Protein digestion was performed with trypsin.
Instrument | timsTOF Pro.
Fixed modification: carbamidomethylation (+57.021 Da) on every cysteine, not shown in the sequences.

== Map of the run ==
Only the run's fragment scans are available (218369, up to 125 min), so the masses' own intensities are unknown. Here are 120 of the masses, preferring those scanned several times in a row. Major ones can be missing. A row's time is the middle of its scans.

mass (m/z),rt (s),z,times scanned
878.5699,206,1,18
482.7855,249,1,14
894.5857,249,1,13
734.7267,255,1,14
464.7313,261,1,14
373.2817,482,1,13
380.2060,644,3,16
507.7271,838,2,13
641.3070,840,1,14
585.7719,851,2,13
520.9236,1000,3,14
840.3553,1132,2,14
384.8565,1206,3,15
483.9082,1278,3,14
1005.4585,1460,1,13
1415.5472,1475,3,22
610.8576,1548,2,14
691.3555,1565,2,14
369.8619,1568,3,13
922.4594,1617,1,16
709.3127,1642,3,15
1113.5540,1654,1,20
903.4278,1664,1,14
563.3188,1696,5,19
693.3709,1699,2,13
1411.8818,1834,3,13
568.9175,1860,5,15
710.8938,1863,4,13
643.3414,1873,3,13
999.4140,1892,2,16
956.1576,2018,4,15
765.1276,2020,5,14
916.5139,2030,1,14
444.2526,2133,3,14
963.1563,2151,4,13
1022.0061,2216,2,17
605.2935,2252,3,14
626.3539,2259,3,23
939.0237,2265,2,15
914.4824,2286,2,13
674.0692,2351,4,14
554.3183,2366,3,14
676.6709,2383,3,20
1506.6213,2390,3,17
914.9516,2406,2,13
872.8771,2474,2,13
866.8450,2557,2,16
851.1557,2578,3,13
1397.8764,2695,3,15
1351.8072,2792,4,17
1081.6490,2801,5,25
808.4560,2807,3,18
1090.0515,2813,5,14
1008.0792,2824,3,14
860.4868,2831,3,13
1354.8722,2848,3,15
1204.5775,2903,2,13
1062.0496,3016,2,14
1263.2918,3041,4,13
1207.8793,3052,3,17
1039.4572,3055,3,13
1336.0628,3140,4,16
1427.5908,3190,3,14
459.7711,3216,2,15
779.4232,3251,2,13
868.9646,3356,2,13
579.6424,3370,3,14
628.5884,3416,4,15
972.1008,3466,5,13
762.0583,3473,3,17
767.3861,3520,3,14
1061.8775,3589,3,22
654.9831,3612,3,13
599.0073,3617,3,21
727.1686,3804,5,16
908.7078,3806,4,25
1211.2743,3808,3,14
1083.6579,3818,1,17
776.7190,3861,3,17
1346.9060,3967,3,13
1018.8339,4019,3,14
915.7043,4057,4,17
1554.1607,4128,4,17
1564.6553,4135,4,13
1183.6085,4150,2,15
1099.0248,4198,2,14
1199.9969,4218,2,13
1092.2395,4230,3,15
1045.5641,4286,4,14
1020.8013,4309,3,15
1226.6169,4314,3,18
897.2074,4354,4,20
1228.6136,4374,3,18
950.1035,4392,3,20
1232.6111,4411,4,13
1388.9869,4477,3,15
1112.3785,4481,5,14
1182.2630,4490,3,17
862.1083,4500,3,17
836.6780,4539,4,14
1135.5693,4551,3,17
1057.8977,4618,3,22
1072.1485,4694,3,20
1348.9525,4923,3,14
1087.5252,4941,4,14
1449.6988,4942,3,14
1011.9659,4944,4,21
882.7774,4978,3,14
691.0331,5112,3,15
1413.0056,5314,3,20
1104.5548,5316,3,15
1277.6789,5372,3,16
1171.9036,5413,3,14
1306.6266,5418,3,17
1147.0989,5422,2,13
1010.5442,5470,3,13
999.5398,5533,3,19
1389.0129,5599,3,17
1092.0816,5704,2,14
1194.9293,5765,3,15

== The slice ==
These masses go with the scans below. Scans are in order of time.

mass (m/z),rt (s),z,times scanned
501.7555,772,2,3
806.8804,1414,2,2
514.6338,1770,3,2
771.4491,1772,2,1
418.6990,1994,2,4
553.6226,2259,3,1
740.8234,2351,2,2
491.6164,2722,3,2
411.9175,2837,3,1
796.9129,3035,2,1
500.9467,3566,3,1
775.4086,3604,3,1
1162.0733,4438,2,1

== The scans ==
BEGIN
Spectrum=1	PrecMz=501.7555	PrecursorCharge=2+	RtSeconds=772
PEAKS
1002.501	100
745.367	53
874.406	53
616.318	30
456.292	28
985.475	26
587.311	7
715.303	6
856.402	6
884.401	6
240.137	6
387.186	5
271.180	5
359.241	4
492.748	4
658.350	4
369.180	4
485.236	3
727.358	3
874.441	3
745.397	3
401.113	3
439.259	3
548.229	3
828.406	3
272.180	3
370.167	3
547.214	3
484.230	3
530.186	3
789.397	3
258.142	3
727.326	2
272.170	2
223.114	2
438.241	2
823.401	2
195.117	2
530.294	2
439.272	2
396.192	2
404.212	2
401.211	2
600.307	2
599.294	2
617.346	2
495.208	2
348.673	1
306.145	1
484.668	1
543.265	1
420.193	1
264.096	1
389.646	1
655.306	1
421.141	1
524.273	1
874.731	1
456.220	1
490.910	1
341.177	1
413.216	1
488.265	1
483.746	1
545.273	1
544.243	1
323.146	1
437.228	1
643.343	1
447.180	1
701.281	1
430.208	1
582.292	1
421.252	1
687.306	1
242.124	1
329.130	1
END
Likeliest peptide: KEECPAIR [very strong]
Peak labels:
ion	m/z
y3	359.24
y4	456.29
y5	616.32
y6	745.37
y7	874.41
b2	258.14
b3	387.19
b4	547.21
b6	715.30
b7	828.41
y2-NH3	271.18
y4-NH3	439.27
y5-NH3	599.29
y6-H2O	727.36
y7-H2O	856.40
b2-H2O	240.14
b3-H2O	369.18
b3-NH3	370.17
b4-NH3	530.19
p-H2O²⁺	492.75
p	1002.50
int CPA	329.13

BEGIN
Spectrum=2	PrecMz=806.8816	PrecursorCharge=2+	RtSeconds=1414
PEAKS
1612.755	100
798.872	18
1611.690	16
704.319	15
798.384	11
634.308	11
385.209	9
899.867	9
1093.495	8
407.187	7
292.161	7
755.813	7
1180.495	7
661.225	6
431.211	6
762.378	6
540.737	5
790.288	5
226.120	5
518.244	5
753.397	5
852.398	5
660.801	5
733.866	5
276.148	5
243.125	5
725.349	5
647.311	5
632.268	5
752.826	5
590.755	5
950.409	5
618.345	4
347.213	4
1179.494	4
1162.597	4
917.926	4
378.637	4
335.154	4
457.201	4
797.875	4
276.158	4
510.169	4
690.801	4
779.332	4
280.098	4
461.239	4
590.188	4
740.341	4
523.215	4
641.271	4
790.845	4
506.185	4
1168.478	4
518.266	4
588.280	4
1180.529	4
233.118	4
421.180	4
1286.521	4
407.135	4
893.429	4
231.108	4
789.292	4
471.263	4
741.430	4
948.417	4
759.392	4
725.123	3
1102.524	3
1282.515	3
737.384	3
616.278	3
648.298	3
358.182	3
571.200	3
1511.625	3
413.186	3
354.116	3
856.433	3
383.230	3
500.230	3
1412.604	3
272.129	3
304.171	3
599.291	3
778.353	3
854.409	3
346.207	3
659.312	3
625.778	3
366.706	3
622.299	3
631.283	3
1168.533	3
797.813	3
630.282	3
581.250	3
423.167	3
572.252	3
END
Likeliest peptide: YKDINQFGEGDQAK [very strong]
Peak labels:
ion	m/z
y3	346.21
y4	461.24
y5	518.27
y6	647.31
y7	704.32
y10	1093.50
y13²⁺	725.35
b2	292.16
b3	407.19
b5	634.31
b6	762.38
y6-NH3	630.28
b11-NH3²⁺	625.78
p-H2O²⁺	797.88
p-NH3²⁺	798.38
p	1612.76

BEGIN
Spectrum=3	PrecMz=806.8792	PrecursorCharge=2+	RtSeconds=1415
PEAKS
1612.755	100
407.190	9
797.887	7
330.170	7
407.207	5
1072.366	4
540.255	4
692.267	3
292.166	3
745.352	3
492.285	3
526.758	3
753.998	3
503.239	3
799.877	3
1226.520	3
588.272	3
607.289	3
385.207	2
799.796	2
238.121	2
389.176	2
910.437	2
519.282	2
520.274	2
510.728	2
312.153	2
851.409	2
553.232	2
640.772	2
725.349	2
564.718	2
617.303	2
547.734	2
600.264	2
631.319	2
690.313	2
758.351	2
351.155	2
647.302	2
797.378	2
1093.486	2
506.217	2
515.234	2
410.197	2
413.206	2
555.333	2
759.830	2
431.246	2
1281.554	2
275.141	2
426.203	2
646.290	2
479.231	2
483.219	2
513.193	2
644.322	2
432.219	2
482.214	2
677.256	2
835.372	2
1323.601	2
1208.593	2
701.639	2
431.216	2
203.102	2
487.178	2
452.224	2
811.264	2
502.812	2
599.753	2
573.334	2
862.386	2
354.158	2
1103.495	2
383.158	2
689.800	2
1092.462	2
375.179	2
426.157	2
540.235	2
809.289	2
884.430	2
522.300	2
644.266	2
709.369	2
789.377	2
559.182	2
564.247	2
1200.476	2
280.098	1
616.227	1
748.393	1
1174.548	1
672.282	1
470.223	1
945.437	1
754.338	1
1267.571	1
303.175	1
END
The same precursor as scan 2 and at about the same time. Shared peaks include scan 2's b2, b3, y6, y10 and y13²⁺.
Likeliest peptide: YKDINQFGEGDQAK [strong]
Peak labels:
ion	m/z
y6	647.30
y8²⁺	426.20
y10	1093.49
y13²⁺	725.35
b2	292.17
b3	407.19
b4	520.27
b11	1267.57
b2-NH3	275.14
b3-H2O	389.18
b5-NH3	617.30
b6-NH3	745.35
b12-NH3²⁺	689.80
p-H2O²⁺	797.89
p	1612.76

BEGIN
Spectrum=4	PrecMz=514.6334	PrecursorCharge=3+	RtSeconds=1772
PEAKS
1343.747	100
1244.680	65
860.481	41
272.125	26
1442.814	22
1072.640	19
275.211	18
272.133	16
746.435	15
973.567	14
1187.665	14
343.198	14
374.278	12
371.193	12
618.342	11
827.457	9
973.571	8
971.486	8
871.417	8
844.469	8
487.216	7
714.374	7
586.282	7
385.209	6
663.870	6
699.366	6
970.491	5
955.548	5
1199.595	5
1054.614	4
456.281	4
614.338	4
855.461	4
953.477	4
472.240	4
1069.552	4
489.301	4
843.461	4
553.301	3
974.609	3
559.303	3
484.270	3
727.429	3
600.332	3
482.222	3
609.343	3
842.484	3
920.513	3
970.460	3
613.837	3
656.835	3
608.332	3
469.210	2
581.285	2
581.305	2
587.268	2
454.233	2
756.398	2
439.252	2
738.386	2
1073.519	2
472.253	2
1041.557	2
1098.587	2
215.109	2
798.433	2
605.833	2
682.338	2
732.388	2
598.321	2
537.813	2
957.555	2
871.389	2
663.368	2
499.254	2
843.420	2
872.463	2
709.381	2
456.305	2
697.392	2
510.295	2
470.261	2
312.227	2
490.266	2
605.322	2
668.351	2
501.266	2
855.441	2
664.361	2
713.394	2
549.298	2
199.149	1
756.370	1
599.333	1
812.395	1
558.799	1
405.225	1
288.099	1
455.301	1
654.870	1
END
Likeliest peptide: VVVGDVLNKEDVKK [very strong]
Peak labels:
ion	m/z
y2	275.21
y3	374.28
y4	489.30
y5	618.34
y6	746.44
y7	860.48
y8	973.57
y9	1072.64
y10	1187.67
y11	1244.68
y12	1343.75
y13	1442.81
b5	470.26
y5-H2O	600.33
y7-NH3	843.46
y8-H2O	955.55
y9-H2O	1054.61
y11-H2O²⁺	613.84
y11-NH3²⁺	614.34
y12-H2O²⁺	663.37
y12-NH3²⁺	663.87
y13-NH3²⁺	713.39
int VGD	272.13
int DVK	343.20
int VVGD	371.19
int GDVL	385.21
int KEDV	472.24
int NKED	487.22

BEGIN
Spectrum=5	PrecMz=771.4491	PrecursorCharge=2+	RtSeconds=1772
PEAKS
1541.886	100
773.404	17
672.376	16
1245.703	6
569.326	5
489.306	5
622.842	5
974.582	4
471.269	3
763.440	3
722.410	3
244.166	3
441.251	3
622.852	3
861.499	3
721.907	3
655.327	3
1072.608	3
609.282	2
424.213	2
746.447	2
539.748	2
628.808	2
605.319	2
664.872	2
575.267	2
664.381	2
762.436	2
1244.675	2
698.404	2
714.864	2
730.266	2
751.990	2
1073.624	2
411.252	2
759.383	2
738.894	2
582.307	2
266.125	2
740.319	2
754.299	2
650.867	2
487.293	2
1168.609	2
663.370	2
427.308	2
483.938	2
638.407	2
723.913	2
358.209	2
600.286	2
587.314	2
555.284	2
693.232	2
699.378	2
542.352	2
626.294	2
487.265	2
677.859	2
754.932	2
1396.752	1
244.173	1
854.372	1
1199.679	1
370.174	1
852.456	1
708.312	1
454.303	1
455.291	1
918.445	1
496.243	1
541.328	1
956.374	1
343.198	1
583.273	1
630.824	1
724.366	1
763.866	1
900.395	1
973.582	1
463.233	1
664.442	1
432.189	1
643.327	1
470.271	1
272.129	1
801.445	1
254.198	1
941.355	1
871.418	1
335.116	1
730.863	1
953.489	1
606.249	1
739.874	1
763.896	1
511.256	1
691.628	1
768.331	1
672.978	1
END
Same neutral mass as scan 4, at another charge and at about the same time. Recurring here: scan 4's y4, y6, y8 and y11.
Likeliest peptide: VVVGDVLNKEDVKK [very strong]
Peak labels:
ion	m/z
y4	489.31
y6	746.45
y8	973.58
y8²⁺	487.29
y11	1244.68
y11²⁺	622.84
y12²⁺	672.38
y13²⁺	721.91
b6	569.33
b11	1168.61
b13²⁺	698.40
y12-H2O²⁺	663.37
a6	541.33
p-H2O²⁺	762.44
p	1541.89
y13²⁺+i	722.41

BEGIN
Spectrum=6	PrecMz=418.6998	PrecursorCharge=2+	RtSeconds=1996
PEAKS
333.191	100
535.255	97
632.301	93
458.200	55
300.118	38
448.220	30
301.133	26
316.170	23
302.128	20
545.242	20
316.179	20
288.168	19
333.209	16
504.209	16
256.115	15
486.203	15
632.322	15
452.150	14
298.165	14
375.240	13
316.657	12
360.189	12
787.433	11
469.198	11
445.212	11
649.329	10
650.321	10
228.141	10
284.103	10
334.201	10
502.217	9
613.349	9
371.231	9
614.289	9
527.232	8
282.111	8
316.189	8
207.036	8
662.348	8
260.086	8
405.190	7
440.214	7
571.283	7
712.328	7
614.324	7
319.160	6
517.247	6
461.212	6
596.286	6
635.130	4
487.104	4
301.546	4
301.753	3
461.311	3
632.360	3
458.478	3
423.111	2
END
Likeliest peptide: GFPSDWK [weak]
Peak labels:
ion	m/z
y2	333.19
y3	448.22
y4	535.26
y5	632.30
y5²⁺	316.66
b5	504.21
y2-NH3	316.17
y4-H2O	517.25
y5-H2O	614.29
b5-H2O	486.20
int PSD-H2O	282.11
int PSD	300.12

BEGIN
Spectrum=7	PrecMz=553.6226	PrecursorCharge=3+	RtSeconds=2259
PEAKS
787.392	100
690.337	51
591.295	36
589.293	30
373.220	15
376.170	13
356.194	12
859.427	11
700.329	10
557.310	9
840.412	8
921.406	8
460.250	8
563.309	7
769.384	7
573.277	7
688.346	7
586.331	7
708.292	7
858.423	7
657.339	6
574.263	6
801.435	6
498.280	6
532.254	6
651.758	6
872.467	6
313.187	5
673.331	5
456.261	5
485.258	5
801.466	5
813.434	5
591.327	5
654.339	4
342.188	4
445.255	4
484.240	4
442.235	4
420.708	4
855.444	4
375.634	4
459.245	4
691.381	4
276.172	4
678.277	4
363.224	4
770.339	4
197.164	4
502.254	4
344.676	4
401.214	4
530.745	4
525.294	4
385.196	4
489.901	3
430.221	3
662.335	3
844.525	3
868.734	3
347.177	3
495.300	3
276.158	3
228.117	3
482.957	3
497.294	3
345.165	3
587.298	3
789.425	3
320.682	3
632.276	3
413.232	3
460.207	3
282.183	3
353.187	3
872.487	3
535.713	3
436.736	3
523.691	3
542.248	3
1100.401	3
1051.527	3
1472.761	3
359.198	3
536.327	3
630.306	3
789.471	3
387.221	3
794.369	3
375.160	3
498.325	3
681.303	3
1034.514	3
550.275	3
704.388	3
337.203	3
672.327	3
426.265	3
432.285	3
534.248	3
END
Likeliest peptide: SKPFMPIAPTSEPTR [very strong]
Peak labels:
ion	m/z
y2	276.17
y3	373.22
y4	502.25
y5	589.29
y6	690.34
y7	787.39
y8	858.42
b3	313.19
b4	460.25
b5	591.30
b6	688.35
b6²⁺	344.68
b7	801.44
b7²⁺	401.21
b8	872.47
b8²⁺	436.74
b9²⁺	485.26
y3-NH3	356.19
y6-H2O	672.33
y7-H2O	769.38
y7-H2O²⁺	385.20
y8-H2O	840.41
y8-H2O²⁺	420.71
y10-NH3	1051.53
b5-H2O	573.28
b5-NH3	574.26
b8-NH3	855.44
int PFM	376.17
int PFMPIA	657.34

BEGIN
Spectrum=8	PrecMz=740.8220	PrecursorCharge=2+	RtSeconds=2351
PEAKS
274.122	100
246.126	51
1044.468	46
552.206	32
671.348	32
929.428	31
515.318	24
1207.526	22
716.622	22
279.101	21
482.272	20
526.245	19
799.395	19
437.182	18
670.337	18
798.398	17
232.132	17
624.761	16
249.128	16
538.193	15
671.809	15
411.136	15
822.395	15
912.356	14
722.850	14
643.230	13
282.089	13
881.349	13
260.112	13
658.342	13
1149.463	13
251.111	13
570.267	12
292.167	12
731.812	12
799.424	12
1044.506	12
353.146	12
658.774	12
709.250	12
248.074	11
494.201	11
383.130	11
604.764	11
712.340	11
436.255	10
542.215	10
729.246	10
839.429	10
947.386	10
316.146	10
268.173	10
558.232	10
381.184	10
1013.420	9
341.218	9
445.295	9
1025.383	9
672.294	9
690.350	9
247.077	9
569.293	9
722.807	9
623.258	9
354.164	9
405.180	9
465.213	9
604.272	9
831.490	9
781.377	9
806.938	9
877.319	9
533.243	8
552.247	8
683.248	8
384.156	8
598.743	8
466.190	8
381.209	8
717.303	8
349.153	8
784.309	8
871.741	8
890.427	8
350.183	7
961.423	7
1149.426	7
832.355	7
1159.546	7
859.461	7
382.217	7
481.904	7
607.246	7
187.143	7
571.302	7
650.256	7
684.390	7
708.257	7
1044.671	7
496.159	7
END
Likeliest peptide: SWYDMQTSTAYK [very strong]
Peak labels:
ion	m/z
y3	381.21
y5	569.29
y6	670.34
y7	798.40
y8	929.43
y9	1044.47
y10	1207.53
y10²⁺	604.27
b2	274.12
b3	437.18
b4	552.21
b5	683.25
b7	912.36
y2-H2O	292.17
y7-NH3	781.38
a2	246.13
p-H2O²⁺	731.81
int YDMQ	538.19

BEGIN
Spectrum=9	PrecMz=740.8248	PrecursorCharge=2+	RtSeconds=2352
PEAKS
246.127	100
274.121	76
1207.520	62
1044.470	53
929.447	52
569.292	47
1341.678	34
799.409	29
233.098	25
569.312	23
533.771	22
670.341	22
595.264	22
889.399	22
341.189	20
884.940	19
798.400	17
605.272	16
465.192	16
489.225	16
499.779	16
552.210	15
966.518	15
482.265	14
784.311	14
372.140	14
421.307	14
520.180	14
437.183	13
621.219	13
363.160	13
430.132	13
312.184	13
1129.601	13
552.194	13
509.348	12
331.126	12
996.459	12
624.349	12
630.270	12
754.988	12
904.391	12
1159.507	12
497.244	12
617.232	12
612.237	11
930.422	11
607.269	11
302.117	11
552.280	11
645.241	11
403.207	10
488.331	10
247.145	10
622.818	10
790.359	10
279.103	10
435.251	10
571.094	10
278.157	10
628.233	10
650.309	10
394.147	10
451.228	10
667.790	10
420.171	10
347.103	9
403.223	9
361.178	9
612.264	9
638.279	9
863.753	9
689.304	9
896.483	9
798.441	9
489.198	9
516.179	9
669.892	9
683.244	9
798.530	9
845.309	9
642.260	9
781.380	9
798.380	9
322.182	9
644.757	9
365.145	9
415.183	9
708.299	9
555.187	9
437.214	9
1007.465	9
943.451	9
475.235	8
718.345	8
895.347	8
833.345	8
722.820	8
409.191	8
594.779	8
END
The same precursor as scan 8 and at about the same time. Recurring here: that scan's b4, b5, y5, y6, y7, y8, y9 and y10.
Likeliest peptide: SWYDMQTSTAYK [very strong]
Peak labels:
ion	m/z
y4	482.27
y5	569.29
y6	670.34
y7	798.40
y8	929.45
y9	1044.47
y10	1207.52
b2	274.12
b3	437.18
b4	552.21
b5	683.24
y7-NH3	781.38
y10-H2O²⁺	595.26
a2	246.13
a3	409.19

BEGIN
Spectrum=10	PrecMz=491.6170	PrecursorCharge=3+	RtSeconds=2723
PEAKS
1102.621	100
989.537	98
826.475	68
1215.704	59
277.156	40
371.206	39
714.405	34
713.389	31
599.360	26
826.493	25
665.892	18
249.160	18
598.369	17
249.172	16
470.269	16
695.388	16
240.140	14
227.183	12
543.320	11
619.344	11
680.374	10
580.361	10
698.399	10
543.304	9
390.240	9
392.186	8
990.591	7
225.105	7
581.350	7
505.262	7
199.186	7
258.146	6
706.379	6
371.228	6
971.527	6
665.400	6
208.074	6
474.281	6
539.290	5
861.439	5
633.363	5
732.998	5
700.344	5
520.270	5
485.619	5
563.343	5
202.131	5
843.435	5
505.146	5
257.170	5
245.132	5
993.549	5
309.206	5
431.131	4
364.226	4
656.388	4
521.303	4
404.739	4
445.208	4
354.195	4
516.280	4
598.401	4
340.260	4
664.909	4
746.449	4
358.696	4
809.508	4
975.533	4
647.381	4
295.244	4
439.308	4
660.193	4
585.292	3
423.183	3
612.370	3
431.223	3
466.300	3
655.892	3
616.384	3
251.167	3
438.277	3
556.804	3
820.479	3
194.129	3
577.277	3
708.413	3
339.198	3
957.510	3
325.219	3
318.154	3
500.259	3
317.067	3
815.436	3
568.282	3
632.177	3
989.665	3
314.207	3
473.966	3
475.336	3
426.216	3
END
Likeliest peptide: GSLILYLDKVSHK [very strong]
Peak labels:
ion	m/z
y3	371.21
y4	470.27
y5	598.37
y6	713.39
y7	826.48
y8	989.54
y9	1102.62
y10	1215.70
y11²⁺	664.91
y12²⁺	708.41
b3	258.15
b4	371.23
b6	647.38
y5-H2O	580.36
y6-H2O	695.39
y7-H2O²⁺	404.74
y8-H2O	971.53
y9-NH3²⁺	543.30
y10-H2O²⁺	599.36
y11-H2O²⁺	655.89
y11-NH3²⁺	656.39
b5-H2O	466.30
b10-NH3²⁺	543.32
p-H2O³⁺	485.62
int LY-CO	249.16
int LY	277.16
int SLI	314.21
int LIL	340.26
int ILY	390.24
int LYLD	505.26

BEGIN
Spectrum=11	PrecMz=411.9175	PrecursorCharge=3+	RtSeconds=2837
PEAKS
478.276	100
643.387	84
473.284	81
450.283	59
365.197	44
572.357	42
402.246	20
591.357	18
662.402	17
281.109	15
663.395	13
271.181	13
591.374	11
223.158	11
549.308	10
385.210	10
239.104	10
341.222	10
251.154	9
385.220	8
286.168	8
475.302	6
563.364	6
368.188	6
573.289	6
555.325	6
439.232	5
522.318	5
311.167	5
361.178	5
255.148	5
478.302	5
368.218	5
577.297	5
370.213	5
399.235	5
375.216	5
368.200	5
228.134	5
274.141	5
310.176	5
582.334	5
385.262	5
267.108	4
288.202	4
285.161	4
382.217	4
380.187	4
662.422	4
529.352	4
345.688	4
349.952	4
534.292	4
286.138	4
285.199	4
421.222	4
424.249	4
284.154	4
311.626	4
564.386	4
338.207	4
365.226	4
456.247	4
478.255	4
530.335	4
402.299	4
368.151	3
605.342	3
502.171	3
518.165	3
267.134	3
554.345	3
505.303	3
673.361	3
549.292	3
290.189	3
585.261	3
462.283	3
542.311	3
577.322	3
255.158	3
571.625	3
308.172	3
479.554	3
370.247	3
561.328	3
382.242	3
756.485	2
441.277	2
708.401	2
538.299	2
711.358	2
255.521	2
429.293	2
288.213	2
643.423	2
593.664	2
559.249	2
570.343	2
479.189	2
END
Likeliest peptide: HLGGILAVANIR [very strong]
Peak labels:
ion	m/z
y2	288.20
y3	402.25
y4	473.28
y5	572.36
y6	643.39
y7	756.49
b2	251.15
b3	308.17
b4	365.20
b5	478.28
b6	591.36
b7	662.40
y2-NH3	271.18
y3-NH3	385.22
y5-NH3	555.33
a2	223.16
a5	450.28
a6	563.36
int NI	228.13
int LGGI	341.22

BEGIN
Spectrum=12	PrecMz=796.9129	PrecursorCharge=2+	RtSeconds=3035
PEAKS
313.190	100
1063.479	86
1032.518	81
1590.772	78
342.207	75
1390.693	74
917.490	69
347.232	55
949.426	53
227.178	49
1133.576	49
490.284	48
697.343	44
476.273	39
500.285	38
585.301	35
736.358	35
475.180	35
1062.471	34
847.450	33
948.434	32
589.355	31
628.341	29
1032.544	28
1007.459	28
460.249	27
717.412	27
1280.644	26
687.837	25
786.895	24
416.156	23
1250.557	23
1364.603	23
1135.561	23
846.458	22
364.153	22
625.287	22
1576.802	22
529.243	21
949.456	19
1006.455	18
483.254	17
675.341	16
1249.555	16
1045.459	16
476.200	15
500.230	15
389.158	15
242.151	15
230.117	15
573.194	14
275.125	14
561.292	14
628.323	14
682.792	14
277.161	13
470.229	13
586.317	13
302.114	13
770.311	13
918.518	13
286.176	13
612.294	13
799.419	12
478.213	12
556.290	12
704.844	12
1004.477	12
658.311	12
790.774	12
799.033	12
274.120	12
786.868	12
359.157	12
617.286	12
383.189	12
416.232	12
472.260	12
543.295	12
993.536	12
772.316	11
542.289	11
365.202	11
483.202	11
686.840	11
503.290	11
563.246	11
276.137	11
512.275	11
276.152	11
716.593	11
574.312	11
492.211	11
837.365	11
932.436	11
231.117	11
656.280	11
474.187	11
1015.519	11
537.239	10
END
Likeliest peptide: AIQFTDAEQLESLK [very strong]
Peak labels:
ion	m/z
y3	347.23
y4	476.27
y5	589.36
y6	717.41
y7	846.46
y8	917.49
y9	1032.52
y10	1133.58
y11	1280.64
y12²⁺	704.84
b3	313.19
b4	460.25
b9	1004.48
y12-H2O	1390.69
b5-H2O	543.30
b6-H2O	658.31
int FTD	364.15
int QFTD	492.21

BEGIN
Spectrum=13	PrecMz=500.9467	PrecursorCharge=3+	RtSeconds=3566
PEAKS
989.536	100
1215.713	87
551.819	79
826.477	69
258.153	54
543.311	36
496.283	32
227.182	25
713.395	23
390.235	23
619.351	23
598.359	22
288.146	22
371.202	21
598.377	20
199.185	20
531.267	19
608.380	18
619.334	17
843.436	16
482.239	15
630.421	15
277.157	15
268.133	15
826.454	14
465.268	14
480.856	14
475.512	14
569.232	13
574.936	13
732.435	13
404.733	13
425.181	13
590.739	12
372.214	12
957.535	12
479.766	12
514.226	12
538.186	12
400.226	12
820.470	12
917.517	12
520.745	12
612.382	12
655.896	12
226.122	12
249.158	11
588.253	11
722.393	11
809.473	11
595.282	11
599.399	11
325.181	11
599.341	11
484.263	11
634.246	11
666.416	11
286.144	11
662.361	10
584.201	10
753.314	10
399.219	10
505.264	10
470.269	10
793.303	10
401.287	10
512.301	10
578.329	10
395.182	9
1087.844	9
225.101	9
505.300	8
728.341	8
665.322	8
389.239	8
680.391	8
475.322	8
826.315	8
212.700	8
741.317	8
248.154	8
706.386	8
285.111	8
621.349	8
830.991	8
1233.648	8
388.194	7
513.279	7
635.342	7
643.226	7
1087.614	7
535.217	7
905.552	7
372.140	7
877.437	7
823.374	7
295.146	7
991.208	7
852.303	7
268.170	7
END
Against scan 10, the neutral mass is about 27.99 Da heavier. Recurring here: that scan's y3, y4, y5, y6, y7, y8 and y10. Shifted by that mass: that scan's b4 to 399.22.
Likeliest peptide: [+27.9949]-GSLILYLDKVSHK [weak]; or GS[+27.9949]LILYLDKVSHK [very weak]
Peak labels (first sequence):
ion	m/z
y3	371.20
y4	470.27
y5	598.36
y6	713.40
y7	826.48
y8	989.54
y9²⁺	551.82
y10	1215.71
b3	286.14
b4	399.22
b5	512.30
y7-H2O²⁺	404.73
y9-NH3²⁺	543.31
y10-H2O²⁺	599.34
y11-H2O²⁺	655.90
b3-H2O	268.13
int ILY	390.24
int LYLD	505.26

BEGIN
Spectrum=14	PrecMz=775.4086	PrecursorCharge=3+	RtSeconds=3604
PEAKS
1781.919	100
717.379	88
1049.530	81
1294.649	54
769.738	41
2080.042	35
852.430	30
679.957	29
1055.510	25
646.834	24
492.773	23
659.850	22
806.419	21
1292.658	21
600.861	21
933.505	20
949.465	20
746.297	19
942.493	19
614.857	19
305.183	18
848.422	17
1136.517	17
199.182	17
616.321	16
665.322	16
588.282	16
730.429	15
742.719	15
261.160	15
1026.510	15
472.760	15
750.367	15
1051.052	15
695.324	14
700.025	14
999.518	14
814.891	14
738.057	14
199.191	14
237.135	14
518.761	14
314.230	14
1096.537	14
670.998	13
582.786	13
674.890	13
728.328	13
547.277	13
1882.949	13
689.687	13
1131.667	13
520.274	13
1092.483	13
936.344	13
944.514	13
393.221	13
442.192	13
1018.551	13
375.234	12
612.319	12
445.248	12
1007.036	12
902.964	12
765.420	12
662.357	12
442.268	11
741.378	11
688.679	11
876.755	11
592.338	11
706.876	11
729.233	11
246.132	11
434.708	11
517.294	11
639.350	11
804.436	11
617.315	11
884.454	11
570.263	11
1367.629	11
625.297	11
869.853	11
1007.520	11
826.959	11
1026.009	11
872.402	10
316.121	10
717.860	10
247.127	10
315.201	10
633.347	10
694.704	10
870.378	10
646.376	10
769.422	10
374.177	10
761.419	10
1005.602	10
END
Likeliest peptide: LLSQTGPVHVPVFTMAVEVDGK [strong]
Peak labels:
ion	m/z
y5	547.28
y7	717.38
y8	848.42
y9	949.47
y10	1096.54
y12	1292.66
y12²⁺	646.83
y17	1781.92
y18	1882.95
y20²⁺	1049.53
y20³⁺	700.03
b4	442.27
b9	933.51
b12²⁺	614.86
b15²⁺	804.44
y20-H2O	2080.04
a2	199.18
p-H2O³⁺	769.42
p-NH3³⁺	769.74
int PVFT	445.25

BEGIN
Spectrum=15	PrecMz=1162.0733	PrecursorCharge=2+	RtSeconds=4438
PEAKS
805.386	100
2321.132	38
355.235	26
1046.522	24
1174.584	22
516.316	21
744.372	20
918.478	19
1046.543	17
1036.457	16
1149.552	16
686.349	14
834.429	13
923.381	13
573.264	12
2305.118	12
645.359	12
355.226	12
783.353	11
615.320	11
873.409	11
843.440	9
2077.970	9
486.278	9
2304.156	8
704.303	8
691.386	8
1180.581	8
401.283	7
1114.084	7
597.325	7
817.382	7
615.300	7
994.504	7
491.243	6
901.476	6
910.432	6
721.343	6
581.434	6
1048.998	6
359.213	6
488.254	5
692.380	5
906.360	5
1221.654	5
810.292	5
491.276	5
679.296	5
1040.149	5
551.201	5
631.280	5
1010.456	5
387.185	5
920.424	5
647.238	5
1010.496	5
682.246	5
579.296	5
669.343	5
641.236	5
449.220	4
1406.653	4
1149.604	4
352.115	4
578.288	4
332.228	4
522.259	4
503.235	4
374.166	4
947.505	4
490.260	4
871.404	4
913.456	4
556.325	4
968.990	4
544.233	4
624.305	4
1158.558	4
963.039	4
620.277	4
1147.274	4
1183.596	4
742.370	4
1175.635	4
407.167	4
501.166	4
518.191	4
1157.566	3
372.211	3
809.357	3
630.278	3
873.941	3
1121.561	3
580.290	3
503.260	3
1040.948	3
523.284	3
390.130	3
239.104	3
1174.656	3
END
Likeliest peptide: ILQMEEEYIQQICEDIIR [very strong]
Peak labels:
ion	m/z
y3	401.28
y4	516.32
y5	645.36
y6	805.39
y7	918.48
y8	1046.52
y9	1174.58
y16²⁺	1049.00
b3	355.24
b4	486.28
b5	615.32
b6	744.37
b7	873.41
b8	1036.46
b9	1149.55
y9-NH3	1157.57
y9-NH3²⁺	579.30
y14-H2O²⁺	910.43
a9	1121.56
int QMEE	518.19
int EEEY	551.20

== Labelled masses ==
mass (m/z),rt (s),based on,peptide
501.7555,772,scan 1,KEECPAIR
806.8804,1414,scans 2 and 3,YKDINQFGEGDQAK
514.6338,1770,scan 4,VVVGDVLNKEDVKK
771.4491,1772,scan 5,VVVGDVLNKEDVKK
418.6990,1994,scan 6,GFPSDWK (only a guess)
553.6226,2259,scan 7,SKPFMPIAPTSEPTR
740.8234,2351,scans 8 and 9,SWYDMQTSTAYK
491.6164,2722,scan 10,GSLILYLDKVSHK
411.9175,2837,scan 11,HLGGILAVANIR
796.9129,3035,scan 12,AIQFTDAEQLESLK
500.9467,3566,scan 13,[+27.9949]-GSLILYLDKVSHK (uncertain)
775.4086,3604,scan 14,LLSQTGPVHVPVFTMAVEVDGK
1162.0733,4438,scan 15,ILQMEEEYIQQICEDIIR